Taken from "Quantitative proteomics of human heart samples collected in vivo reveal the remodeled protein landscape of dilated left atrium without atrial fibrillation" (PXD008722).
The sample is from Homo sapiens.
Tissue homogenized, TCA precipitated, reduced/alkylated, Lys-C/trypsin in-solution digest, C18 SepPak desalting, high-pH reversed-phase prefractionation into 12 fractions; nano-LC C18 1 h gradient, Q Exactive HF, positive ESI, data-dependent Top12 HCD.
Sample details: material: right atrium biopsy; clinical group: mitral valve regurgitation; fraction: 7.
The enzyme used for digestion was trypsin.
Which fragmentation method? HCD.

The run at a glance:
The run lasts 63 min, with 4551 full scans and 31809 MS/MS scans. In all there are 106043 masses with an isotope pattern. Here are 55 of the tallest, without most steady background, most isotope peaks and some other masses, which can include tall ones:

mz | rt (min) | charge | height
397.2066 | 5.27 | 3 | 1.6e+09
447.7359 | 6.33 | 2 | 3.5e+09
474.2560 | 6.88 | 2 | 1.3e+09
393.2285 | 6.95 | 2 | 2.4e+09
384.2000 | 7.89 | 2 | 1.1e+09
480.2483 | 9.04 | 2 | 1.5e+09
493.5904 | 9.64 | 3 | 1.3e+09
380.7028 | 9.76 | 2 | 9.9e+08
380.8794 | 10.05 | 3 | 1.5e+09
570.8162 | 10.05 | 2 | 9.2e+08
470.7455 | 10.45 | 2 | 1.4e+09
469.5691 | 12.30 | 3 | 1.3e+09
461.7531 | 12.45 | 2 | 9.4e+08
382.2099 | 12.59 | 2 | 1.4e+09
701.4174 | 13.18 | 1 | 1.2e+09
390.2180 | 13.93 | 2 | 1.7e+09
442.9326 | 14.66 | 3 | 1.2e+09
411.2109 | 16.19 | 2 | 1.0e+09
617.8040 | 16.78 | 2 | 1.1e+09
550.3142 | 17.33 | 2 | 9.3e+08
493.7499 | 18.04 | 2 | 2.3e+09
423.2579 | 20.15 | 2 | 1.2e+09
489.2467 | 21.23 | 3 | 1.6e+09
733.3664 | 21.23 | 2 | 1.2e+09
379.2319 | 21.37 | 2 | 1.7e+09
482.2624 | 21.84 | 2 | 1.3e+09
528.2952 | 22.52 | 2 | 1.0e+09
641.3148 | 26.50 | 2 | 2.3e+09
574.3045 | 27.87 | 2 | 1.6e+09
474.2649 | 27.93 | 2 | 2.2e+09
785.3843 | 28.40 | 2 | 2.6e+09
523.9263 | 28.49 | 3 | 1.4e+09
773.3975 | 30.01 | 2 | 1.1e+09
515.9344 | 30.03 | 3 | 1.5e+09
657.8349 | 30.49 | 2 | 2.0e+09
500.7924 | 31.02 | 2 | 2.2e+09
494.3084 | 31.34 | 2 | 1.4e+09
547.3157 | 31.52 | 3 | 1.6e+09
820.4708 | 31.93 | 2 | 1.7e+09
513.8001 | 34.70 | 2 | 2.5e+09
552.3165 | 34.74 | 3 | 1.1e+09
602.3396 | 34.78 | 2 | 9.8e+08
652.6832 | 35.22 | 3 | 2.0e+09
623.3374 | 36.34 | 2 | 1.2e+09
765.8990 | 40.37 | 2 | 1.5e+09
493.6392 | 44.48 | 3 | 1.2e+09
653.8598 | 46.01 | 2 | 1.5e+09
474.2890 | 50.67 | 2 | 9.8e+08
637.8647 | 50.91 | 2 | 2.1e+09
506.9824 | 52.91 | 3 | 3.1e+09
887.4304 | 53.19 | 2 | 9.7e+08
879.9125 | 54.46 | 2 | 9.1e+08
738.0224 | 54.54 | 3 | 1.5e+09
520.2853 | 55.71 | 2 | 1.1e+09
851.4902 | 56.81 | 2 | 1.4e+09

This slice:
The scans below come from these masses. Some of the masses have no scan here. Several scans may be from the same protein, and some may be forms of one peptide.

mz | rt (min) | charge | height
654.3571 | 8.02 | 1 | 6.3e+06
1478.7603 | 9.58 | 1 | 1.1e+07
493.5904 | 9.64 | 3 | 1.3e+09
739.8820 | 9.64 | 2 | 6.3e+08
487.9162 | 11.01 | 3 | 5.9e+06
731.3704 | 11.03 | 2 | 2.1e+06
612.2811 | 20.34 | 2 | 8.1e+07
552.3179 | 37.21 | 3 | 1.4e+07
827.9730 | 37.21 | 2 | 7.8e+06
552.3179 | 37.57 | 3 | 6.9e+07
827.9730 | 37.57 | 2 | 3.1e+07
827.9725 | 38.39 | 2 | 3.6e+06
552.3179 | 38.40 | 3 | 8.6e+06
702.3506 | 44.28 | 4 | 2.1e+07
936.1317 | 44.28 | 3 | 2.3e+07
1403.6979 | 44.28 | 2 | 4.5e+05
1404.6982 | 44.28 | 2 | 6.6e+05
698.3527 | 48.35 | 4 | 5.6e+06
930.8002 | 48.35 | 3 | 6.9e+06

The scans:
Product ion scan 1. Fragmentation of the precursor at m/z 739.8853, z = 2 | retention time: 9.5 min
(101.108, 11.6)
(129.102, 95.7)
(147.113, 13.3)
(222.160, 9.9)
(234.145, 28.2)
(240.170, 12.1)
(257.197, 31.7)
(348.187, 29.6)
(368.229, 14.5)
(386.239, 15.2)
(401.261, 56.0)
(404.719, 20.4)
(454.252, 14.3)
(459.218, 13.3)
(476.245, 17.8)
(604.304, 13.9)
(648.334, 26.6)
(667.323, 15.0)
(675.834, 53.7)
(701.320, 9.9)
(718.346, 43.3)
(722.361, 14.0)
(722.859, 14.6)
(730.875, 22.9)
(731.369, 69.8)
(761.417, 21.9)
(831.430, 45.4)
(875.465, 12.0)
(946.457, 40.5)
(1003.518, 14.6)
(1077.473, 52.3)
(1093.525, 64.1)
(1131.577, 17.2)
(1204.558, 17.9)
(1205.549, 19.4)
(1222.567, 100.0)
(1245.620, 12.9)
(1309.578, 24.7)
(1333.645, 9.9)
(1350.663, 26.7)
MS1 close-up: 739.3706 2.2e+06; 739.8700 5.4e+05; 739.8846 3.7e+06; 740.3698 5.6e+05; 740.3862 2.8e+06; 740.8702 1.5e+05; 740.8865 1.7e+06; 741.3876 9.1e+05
Annotation: y1 = 147.113; y2 = 234.145; y3 = 348.187; y4 = 476.245; y5 = 604.304; y6 = 718.346; y7 = 831.430; y8 = 946.457; y9 = 1093.525; y10 = 1222.567; y11 = 1350.663; y11^2 = 675.834; b2 = 257.197; b3 = 386.239; b5 = 648.334; b6 = 761.417; b7 = 875.465; b8 = 1003.518; b9 = 1131.577; b10 = 1245.620; y1-H2O = 129.102; y4-NH3 = 459.218; y6-NH3 = 701.320; y10-H2O = 1204.558; y10-NH3 = 1205.549; y11-NH3 = 1333.645; y11-NH3^2 = 667.323; b2-NH3 = 240.170; b3-H2O = 368.229; a1 = 101.108; parent-H2O^2 = 730.875; parent-NH3^2 = 731.369
Proposed sequence: KKEFDINQQNSK, probability 0.99
Source protein: Myosin-6 (MYH6, P13533)

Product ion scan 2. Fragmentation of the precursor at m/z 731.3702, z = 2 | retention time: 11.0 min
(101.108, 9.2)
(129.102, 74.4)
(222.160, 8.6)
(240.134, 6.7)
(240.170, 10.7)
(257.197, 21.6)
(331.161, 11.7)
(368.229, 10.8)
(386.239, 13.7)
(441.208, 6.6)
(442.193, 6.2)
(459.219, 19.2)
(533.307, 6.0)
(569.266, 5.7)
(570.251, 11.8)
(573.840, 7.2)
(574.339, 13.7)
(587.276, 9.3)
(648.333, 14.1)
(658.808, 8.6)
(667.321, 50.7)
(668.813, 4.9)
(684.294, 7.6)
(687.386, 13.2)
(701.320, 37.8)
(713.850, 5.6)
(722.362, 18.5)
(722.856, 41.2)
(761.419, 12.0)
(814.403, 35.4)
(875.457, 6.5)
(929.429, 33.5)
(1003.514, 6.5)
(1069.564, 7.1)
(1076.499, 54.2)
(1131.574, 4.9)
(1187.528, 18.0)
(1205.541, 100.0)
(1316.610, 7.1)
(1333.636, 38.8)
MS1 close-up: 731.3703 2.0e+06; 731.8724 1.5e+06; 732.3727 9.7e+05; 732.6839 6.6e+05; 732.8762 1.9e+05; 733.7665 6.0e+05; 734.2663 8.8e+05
Compared with scan 1, the neutral mass is about 17.03 Da lighter. Shared peaks include that scan's b2, b3, b5, b6, b7, b8 and b9. Moved by the same mass: that scan's y3 to 331.161, y4 to 459.219, y5 to 587.276, y6 to 701.320, y7 to 814.403.
Annotation: y3 = 331.161; y4 = 459.219; y5 = 587.276; y6 = 701.320; y7 = 814.403; y8 = 929.429; y9 = 1076.499; y10 = 1205.541; y11 = 1333.636; y11^2 = 667.321; b2 = 257.197; b3 = 386.239; b4 = 533.307; b5 = 648.333; b6 = 761.419; b7 = 875.457; b8 = 1003.514; b9 = 1131.574; y1-H2O = 129.102; y4-H2O = 441.208; y4-NH3 = 442.193; y5-H2O = 569.266; y5-NH3 = 570.251; y6-NH3 = 684.294; y10-H2O = 1187.528; y11-NH3 = 1316.610; y11-NH3^2 = 658.808; b2-NH3 = 240.170; b3-H2O = 368.229; a1 = 101.108; parent-H2O^2 = 722.362; parent-NH3^2 = 722.856
Proposed sequence: KKEFDINQQN[Ammonia-loss]SK, probability 0.70; else anything else, probability 0.30
Source protein: Myosin-6 (MYH6, P13533), if the peptide is right

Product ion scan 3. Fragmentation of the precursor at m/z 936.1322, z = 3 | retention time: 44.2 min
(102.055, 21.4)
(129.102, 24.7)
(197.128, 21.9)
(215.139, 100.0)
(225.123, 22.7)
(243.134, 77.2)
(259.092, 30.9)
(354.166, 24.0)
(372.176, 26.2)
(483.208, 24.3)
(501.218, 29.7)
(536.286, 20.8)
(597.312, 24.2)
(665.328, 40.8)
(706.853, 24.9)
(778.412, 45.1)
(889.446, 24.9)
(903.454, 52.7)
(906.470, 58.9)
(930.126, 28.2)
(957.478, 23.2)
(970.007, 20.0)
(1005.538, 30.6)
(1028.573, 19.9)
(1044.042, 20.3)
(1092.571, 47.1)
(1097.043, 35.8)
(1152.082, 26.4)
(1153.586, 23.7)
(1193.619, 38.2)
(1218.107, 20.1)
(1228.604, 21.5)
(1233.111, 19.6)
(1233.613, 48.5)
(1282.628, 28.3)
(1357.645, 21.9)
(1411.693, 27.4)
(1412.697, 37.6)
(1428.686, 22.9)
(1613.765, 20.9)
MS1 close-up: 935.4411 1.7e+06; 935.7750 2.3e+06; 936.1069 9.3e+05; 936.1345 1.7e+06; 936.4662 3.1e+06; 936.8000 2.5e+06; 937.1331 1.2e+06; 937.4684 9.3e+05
Annotation: y4 = 536.286; y5 = 665.328; y6 = 778.412; y7 = 906.470; y8 = 1005.538; y9 = 1092.571; y10 = 1193.619; y10^2 = 597.312; y20^2 = 1097.043; y21^2 = 1153.586; y22^2 = 1218.107; y23^2 = 1282.628; b2 = 243.134; b3 = 372.176; b4 = 501.218; b10 = 1228.604; b11 = 1357.645; b12 = 1428.686; b15 = 1613.765; y1-H2O = 129.102; y7-NH3 = 889.446; y9-CH4SO = 1028.573; b2-H2O = 225.123; b3-H2O = 354.166; b4-H2O = 483.208; a1 = 102.055; a2 = 215.139; parent-H2O^3 = 930.126; int EE = 259.092
Proposed sequence: ELEEISERLEEAGGATSVQIEM[Oxidation]NKK, probability 0.99
Source protein: Myosin-6 (MYH6, P13533) (or a close relative)

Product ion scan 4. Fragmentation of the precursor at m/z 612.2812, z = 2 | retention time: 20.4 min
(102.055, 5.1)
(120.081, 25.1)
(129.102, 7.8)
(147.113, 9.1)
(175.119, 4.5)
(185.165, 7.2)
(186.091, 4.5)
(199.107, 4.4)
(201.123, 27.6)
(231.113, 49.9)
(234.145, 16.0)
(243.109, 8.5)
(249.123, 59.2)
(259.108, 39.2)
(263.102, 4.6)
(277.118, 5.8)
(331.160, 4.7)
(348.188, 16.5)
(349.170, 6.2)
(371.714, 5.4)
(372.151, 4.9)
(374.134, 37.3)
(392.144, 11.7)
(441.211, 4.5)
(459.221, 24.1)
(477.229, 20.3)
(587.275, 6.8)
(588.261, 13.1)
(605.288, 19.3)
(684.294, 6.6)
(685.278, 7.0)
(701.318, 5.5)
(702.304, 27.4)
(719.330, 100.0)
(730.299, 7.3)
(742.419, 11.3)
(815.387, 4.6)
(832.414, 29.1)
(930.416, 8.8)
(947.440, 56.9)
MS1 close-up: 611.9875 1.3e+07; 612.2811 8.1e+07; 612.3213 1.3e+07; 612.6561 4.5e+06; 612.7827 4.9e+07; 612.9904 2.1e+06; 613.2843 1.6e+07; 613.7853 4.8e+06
Relative to scan 1, the neutral mass is about 255.21 Da lighter. Shared peaks include scan 1's y1, y2 and y3.
Annotation: y1 = 147.113; y2 = 234.145; y3 = 348.188; y4 = 477.229; y5 = 605.288; y6 = 719.330; y7 = 832.414; y8 = 947.440; b2 = 277.118; b3 = 392.144; y1-H2O = 129.102; y3-NH3 = 331.160; y4-H2O = 459.221; y5-H2O = 587.275; y5-NH3 = 588.261; y6-H2O = 701.318; y6-NH3 = 702.304; y7-NH3 = 815.387; y8-NH3 = 930.416; b2-H2O = 259.108; b3-H2O = 374.134; b6-NH3 = 730.299; a1 = 102.055; a2 = 249.123; int NQ = 243.109; int FD = 263.102; int NQQ[Deamidated] = 372.151; immonium F = 120.081
Proposed sequence: EFDINQQ[Deamidated]NSK, probability 0.65; else EFDINQQN[Deamidated]SK, probability 0.30
The peaks do not settle the modification site.
Source protein: Myosin-6 (MYH6, P13533)

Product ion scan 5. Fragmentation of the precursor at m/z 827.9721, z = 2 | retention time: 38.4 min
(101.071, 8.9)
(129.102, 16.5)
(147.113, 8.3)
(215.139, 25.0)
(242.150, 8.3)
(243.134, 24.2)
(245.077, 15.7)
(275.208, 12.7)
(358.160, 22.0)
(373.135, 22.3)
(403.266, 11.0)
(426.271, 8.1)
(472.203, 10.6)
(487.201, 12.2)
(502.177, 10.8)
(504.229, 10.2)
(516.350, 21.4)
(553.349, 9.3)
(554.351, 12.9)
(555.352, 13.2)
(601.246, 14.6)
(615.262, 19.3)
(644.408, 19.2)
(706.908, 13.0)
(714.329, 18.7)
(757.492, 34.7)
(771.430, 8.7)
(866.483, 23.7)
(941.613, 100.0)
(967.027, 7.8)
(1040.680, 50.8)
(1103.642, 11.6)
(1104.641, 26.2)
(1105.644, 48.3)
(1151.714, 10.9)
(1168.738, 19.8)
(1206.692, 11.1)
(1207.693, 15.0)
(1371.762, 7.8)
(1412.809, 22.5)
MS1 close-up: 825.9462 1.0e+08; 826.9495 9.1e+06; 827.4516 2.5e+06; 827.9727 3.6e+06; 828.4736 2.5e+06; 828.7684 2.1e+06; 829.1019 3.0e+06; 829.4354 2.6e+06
Annotation: y1 = 147.113; y2 = 275.208; y3 = 403.266; y4 = 516.350; y5 = 644.408; y6 = 757.492; y8 = 941.613; y9 = 1040.680; y10 = 1168.738; y12 = 1412.809; y12^2 = 706.908; y13^2 = 771.430; b2 = 243.134; b3 = 358.160; b4 = 487.201; b5 = 615.262; b6 = 714.329; y1-H2O = 129.102; y10-NH3 = 1151.714; a2 = 215.139; int LQ = 242.150; int ED = 245.077; int DEQ = 373.135; int LALQ = 426.271; int DEQV = 472.203; int EDEQ = 502.177; immonium Q = 101.071
Proposed sequence: IEDEQVLALQLQKK, probability 0.99
Source protein: Myosin-6 (MYH6, P13533)

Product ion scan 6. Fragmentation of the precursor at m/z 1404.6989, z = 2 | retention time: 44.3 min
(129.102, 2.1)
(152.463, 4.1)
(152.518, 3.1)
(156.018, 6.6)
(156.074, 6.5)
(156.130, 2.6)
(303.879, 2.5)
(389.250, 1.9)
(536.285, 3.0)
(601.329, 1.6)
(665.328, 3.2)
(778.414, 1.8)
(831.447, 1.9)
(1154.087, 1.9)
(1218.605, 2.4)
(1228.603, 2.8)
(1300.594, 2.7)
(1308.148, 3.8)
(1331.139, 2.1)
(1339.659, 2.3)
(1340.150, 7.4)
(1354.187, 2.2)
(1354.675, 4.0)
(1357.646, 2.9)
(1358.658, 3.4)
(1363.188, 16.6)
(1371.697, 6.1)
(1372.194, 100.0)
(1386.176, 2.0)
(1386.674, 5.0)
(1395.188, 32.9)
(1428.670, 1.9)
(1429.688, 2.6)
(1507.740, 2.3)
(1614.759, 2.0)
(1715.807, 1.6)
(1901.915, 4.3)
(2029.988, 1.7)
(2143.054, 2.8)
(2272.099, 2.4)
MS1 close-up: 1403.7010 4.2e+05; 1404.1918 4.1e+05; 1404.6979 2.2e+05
Annotation: y3 = 389.250; y4 = 536.285; y5 = 665.328; y6 = 778.414; y21^2 = 1154.087; y22^2 = 1218.605; y24^2 = 1339.659; b10 = 1228.603; b11 = 1357.646; b12 = 1428.670; b19 = 2029.988; b20 = 2143.054; b21 = 2272.099; b24^2 = 1331.139; y1-H2O = 129.102; y5-CH4SO = 601.329; parent-CH4SO^2 = 1372.194; parent-H2O^2 = 1395.188; y24^2 isotope = 1340.150; b11 isotope = 1358.658
Proposed sequence: ELEEISERLEEAGGATSVQ[Deamidated]IEM[Oxidation]NKK at M+1, probability 0.60; else ELEEISERLEEAGGATSVQIEM[Oxidation]NKK at M+2, probability 0.30
The 1 Da shift has two readings: isotope or deamidation.
Source protein: Myosin-6 (MYH6, P13533) (or a close relative)

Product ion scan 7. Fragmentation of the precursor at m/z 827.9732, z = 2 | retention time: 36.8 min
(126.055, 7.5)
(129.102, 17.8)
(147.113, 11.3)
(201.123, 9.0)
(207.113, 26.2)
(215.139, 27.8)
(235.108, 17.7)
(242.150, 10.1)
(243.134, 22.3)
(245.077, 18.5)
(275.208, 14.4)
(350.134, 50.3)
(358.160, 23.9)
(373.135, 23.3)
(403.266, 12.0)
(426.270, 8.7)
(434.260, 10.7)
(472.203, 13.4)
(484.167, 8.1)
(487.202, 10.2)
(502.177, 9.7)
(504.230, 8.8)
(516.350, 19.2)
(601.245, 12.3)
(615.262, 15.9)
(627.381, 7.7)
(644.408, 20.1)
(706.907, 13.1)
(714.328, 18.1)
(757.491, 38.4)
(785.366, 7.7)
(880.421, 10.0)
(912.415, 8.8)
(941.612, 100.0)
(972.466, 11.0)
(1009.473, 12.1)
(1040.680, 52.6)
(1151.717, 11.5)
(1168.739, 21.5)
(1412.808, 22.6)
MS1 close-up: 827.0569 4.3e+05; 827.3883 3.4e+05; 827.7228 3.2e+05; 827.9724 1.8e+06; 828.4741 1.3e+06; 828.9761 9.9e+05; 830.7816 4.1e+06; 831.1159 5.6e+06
The same precursor as scan 5, but 2 min earlier. Recurring here: that scan's y4, y5, y6, y8, y9, y10, y12 and y12^2.
Annotation: y1 = 147.113; y2 = 275.208; y3 = 403.266; y4 = 516.350; y5 = 644.408; y6 = 757.491; y8 = 941.612; y9 = 1040.680; y10 = 1168.739; y12 = 1412.808; y12^2 = 706.907; b2 = 243.134; b3 = 358.160; b4 = 487.202; b5 = 615.262; b6 = 714.328; y1-H2O = 129.102; y5-NH3 = 627.381; y10-NH3 = 1151.717; a2 = 215.139; int LQ = 242.150; int ED = 245.077; int DEQ = 373.135; int LALQ = 426.270; int DEQV = 472.203; int EDEQ = 502.177
Proposed sequence: IEDEQVLALQLQKK, probability 0.98
Source protein: Myosin-6 (MYH6, P13533)

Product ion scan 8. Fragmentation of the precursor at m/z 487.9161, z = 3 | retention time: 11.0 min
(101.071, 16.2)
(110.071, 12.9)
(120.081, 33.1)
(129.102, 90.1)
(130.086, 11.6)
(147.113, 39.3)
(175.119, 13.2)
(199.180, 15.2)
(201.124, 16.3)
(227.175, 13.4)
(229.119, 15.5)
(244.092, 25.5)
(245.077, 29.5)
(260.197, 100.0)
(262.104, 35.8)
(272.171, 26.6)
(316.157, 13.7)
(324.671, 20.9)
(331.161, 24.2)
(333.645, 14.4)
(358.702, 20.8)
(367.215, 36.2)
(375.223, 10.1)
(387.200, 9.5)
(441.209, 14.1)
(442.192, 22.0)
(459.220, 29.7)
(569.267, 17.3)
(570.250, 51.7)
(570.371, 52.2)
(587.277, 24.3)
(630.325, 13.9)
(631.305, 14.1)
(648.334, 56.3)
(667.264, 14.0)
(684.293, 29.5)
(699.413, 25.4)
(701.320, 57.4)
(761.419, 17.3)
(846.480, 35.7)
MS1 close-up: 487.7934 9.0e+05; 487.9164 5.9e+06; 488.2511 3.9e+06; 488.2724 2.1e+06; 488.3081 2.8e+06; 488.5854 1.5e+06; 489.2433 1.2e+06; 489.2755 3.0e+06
Against scan 1, this peptide measures about 17.03 Da lighter. Recurring here: that scan's b5, b6 and y1. Shifted by that mass: scan 1's y3 to 331.161, y4 to 459.220, y5 to 587.277, y6 to 701.320.
Annotation: y1 = 147.113; y3 = 331.161; y4 = 459.220; y5 = 587.277; y6 = 701.320; b2^2 = 129.102; b5 = 648.334; b5^2 = 324.671; b6 = 761.419; y1-NH3 = 130.086; y4-H2O = 441.209; y4-NH3 = 442.192; y5-H2O = 569.267; y5-NH3 = 570.250; y6-NH3 = 684.293; b5-H2O = 630.325; b5-NH3 = 631.305; b5-NH3^2 = 316.157; int DI-CO = 201.124; int DI = 229.119; immonium Q = 101.071; immonium F = 120.081
Proposed sequence: KKEFDINQQN[Ammonia-loss]SK, probability 0.65; else KKEFDINQQ[Ammonia-loss]NSK, probability 0.10; else anything else, probability 0.25
The peaks do not settle the modification site.
Source protein: Myosin-6 (MYH6, P13533), if the peptide is right

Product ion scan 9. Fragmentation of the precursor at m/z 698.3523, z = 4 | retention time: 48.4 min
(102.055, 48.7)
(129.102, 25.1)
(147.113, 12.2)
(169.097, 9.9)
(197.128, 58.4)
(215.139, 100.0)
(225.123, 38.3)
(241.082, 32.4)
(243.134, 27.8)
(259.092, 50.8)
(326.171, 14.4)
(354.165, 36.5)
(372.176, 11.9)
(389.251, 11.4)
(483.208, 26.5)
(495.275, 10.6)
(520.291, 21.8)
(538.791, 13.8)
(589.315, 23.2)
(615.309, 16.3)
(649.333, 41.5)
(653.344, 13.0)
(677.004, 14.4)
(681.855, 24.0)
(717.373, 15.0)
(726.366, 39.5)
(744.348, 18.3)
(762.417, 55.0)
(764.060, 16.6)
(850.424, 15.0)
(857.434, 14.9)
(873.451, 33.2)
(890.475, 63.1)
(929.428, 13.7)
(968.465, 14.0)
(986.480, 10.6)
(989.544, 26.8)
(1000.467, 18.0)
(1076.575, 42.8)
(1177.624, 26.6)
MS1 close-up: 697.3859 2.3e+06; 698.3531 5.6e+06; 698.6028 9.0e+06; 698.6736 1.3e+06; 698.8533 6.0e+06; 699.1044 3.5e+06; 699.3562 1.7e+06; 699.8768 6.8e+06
Against scan 3, the neutral mass is about 15.99 Da lighter. The peaks in common include scan 3's b2 and b3. Moved by the same mass: that scan's y4 to 520.291, y5 to 649.333, y6 to 762.417, y7 to 890.475, y8 to 989.544.
Annotation: y1 = 147.113; y3 = 389.251; y4 = 520.291; y5 = 649.333; y6 = 762.417; y7 = 890.475; y8 = 989.544; y8^2 = 495.275; y9 = 1076.575; y9^2 = 538.791; y10 = 1177.624; y10^2 = 589.315; y12^2 = 653.344; y13^2 = 681.855; y14^2 = 717.373; y20^3 = 726.366; y21^3 = 764.060; b2 = 243.134; b3 = 372.176; b8 = 986.480; y1-H2O = 129.102; y7-NH3 = 873.451; b2-H2O = 225.123; b3-H2O = 354.165; b4-H2O = 483.208; b8-H2O = 968.465; a1 = 102.055; a2 = 215.139; int EE-H2O = 241.082; int EE = 259.092
Proposed sequence: ELEEISERLEEAGGATSVQIEMNKK, probability 0.99
Source protein: Myosin-6 (MYH6, P13533) (or a close relative)

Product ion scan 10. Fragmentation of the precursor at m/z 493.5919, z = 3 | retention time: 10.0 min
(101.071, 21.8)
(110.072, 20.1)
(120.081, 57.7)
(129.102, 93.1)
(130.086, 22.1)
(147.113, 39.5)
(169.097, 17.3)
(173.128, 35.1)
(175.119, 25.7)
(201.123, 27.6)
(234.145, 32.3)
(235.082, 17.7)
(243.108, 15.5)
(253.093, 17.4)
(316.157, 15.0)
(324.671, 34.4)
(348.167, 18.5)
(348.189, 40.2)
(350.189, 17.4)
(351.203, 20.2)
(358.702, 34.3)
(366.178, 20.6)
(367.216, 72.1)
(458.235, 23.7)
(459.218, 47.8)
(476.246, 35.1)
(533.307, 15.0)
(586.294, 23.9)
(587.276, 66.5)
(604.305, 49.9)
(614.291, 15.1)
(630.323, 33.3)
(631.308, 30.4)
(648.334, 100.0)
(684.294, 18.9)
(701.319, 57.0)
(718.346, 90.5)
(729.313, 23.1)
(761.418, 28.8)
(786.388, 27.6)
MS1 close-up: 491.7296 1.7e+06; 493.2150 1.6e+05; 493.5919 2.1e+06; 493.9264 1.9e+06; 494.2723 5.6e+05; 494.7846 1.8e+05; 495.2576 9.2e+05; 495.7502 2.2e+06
Same neutral mass as scan 1, at another charge. Recurring here: scan 1's b5, b6, y1, y2, y3, y4, y5 and y6.
Annotation: y1 = 147.113; y2 = 234.145; y3 = 348.189; y4 = 476.246; y5 = 604.305; y6 = 718.346; b2^2 = 129.102; b4 = 533.307; b5 = 648.334; b5^2 = 324.671; b6 = 761.418; y1-NH3 = 130.086; y4-H2O = 458.235; y4-NH3 = 459.218; y5-H2O = 586.294; y5-NH3 = 587.276; y6-NH3 = 701.319; b5-H2O = 630.323; b5-NH3 = 631.308; b5-NH3^2 = 316.157; int NQ = 243.108; immonium Q = 101.071; immonium F = 120.081
Proposed sequence: KKEFDINQQNSK, probability 0.99
Source protein: Myosin-6 (MYH6, P13533)

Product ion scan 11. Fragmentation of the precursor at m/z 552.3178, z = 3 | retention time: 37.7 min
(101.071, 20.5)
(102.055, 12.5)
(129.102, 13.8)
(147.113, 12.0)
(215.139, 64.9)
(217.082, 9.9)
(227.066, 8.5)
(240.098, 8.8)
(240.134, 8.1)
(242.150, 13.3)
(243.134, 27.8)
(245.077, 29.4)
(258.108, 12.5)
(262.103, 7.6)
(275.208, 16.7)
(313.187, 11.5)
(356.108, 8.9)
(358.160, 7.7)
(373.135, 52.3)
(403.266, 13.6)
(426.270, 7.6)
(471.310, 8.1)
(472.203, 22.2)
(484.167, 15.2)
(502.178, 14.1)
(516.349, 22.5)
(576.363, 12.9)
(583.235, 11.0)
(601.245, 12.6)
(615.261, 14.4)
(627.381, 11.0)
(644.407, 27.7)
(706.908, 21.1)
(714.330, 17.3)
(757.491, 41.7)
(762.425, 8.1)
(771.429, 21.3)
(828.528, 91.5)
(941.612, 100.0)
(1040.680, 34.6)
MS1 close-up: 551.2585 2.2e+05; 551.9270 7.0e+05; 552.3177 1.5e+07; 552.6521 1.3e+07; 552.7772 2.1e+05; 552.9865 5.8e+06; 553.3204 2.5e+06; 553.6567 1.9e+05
The same neutral mass as scan 7, in a different charge state. The peaks in common include that scan's y2, y3, y4, y5, y6, y8, y9 and y12^2.
Annotation: y1 = 147.113; y2 = 275.208; y3 = 403.266; y4 = 516.349; y5 = 644.407; y6 = 757.491; y7 = 828.528; y8 = 941.612; y8^2 = 471.310; y9 = 1040.680; y12^2 = 706.908; y13^2 = 771.429; b2 = 243.134; b3 = 358.160; b5 = 615.261; b6 = 714.330; y1-H2O = 129.102; y5-NH3 = 627.381; y10-NH3^2 = 576.363; y13-H2O^2 = 762.425; a2 = 215.139; int ED-CO = 217.082; int ED-H2O = 227.066; int EQ-H2O = 240.098; int LQ = 242.150; int ED = 245.077; int EQ = 258.108; int ALQ = 313.187; int DEQ = 373.135; int LALQ = 426.270; int DEQV = 472.203; int EDEQ = 502.178; immonium Q = 101.071; immonium E = 102.055
Proposed sequence: IEDEQVLALQLQKK, probability 0.99
Source protein: Myosin-6 (MYH6, P13533)

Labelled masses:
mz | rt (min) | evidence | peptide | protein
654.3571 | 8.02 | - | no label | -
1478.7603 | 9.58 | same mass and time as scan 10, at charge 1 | KKEFDINQQNSK | MYH6
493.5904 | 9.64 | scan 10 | KKEFDINQQNSK | MYH6
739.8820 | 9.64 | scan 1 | KKEFDINQQNSK | MYH6
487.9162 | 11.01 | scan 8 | KKEFDINQQN[Ammonia-loss]SK (uncertain) | MYH6, if the peptide is right
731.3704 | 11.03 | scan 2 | KKEFDINQQN[Ammonia-loss]SK (uncertain) | MYH6, if the peptide is right
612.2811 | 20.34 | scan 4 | EFDINQQ[Deamidated]NSK (site uncertain) | MYH6
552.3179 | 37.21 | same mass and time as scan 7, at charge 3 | IEDEQVLALQLQKK | MYH6
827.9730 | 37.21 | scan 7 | IEDEQVLALQLQKK | MYH6
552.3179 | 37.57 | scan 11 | IEDEQVLALQLQKK | MYH6
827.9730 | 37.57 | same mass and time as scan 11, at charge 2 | IEDEQVLALQLQKK | MYH6
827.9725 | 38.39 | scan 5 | IEDEQVLALQLQKK | MYH6
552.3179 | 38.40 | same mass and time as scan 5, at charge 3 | IEDEQVLALQLQKK | MYH6
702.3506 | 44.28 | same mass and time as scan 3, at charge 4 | ELEEISERLEEAGGATSVQIEM[Oxidation]NKK | MYH6 (or a close relative)
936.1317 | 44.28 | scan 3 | ELEEISERLEEAGGATSVQIEM[Oxidation]NKK | MYH6 (or a close relative)
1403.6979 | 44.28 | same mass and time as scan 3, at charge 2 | ELEEISERLEEAGGATSVQIEM[Oxidation]NKK | MYH6 (or a close relative)
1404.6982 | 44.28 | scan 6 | ELEEISERLEEAGGATSVQ[Deamidated]IEM[Oxidation]NKK at M+1 (uncertain) | MYH6 (or a close relative)
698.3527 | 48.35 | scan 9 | ELEEISERLEEAGGATSVQIEMNKK | MYH6 (or a close relative)
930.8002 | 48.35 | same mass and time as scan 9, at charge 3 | ELEEISERLEEAGGATSVQIEMNKK | MYH6 (or a close relative)

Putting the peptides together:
- Scans 1, 3, 4, 5, 6, 7, 9, 10 and 11: 4 peptides of Myosin-6 (MYH6, P13533). These scans cover residues 1084-1109 and 1144-1168 of its 1939 residues. 1 of the peptides could also come from a close relative. Scans 2 and 8 may belong here too.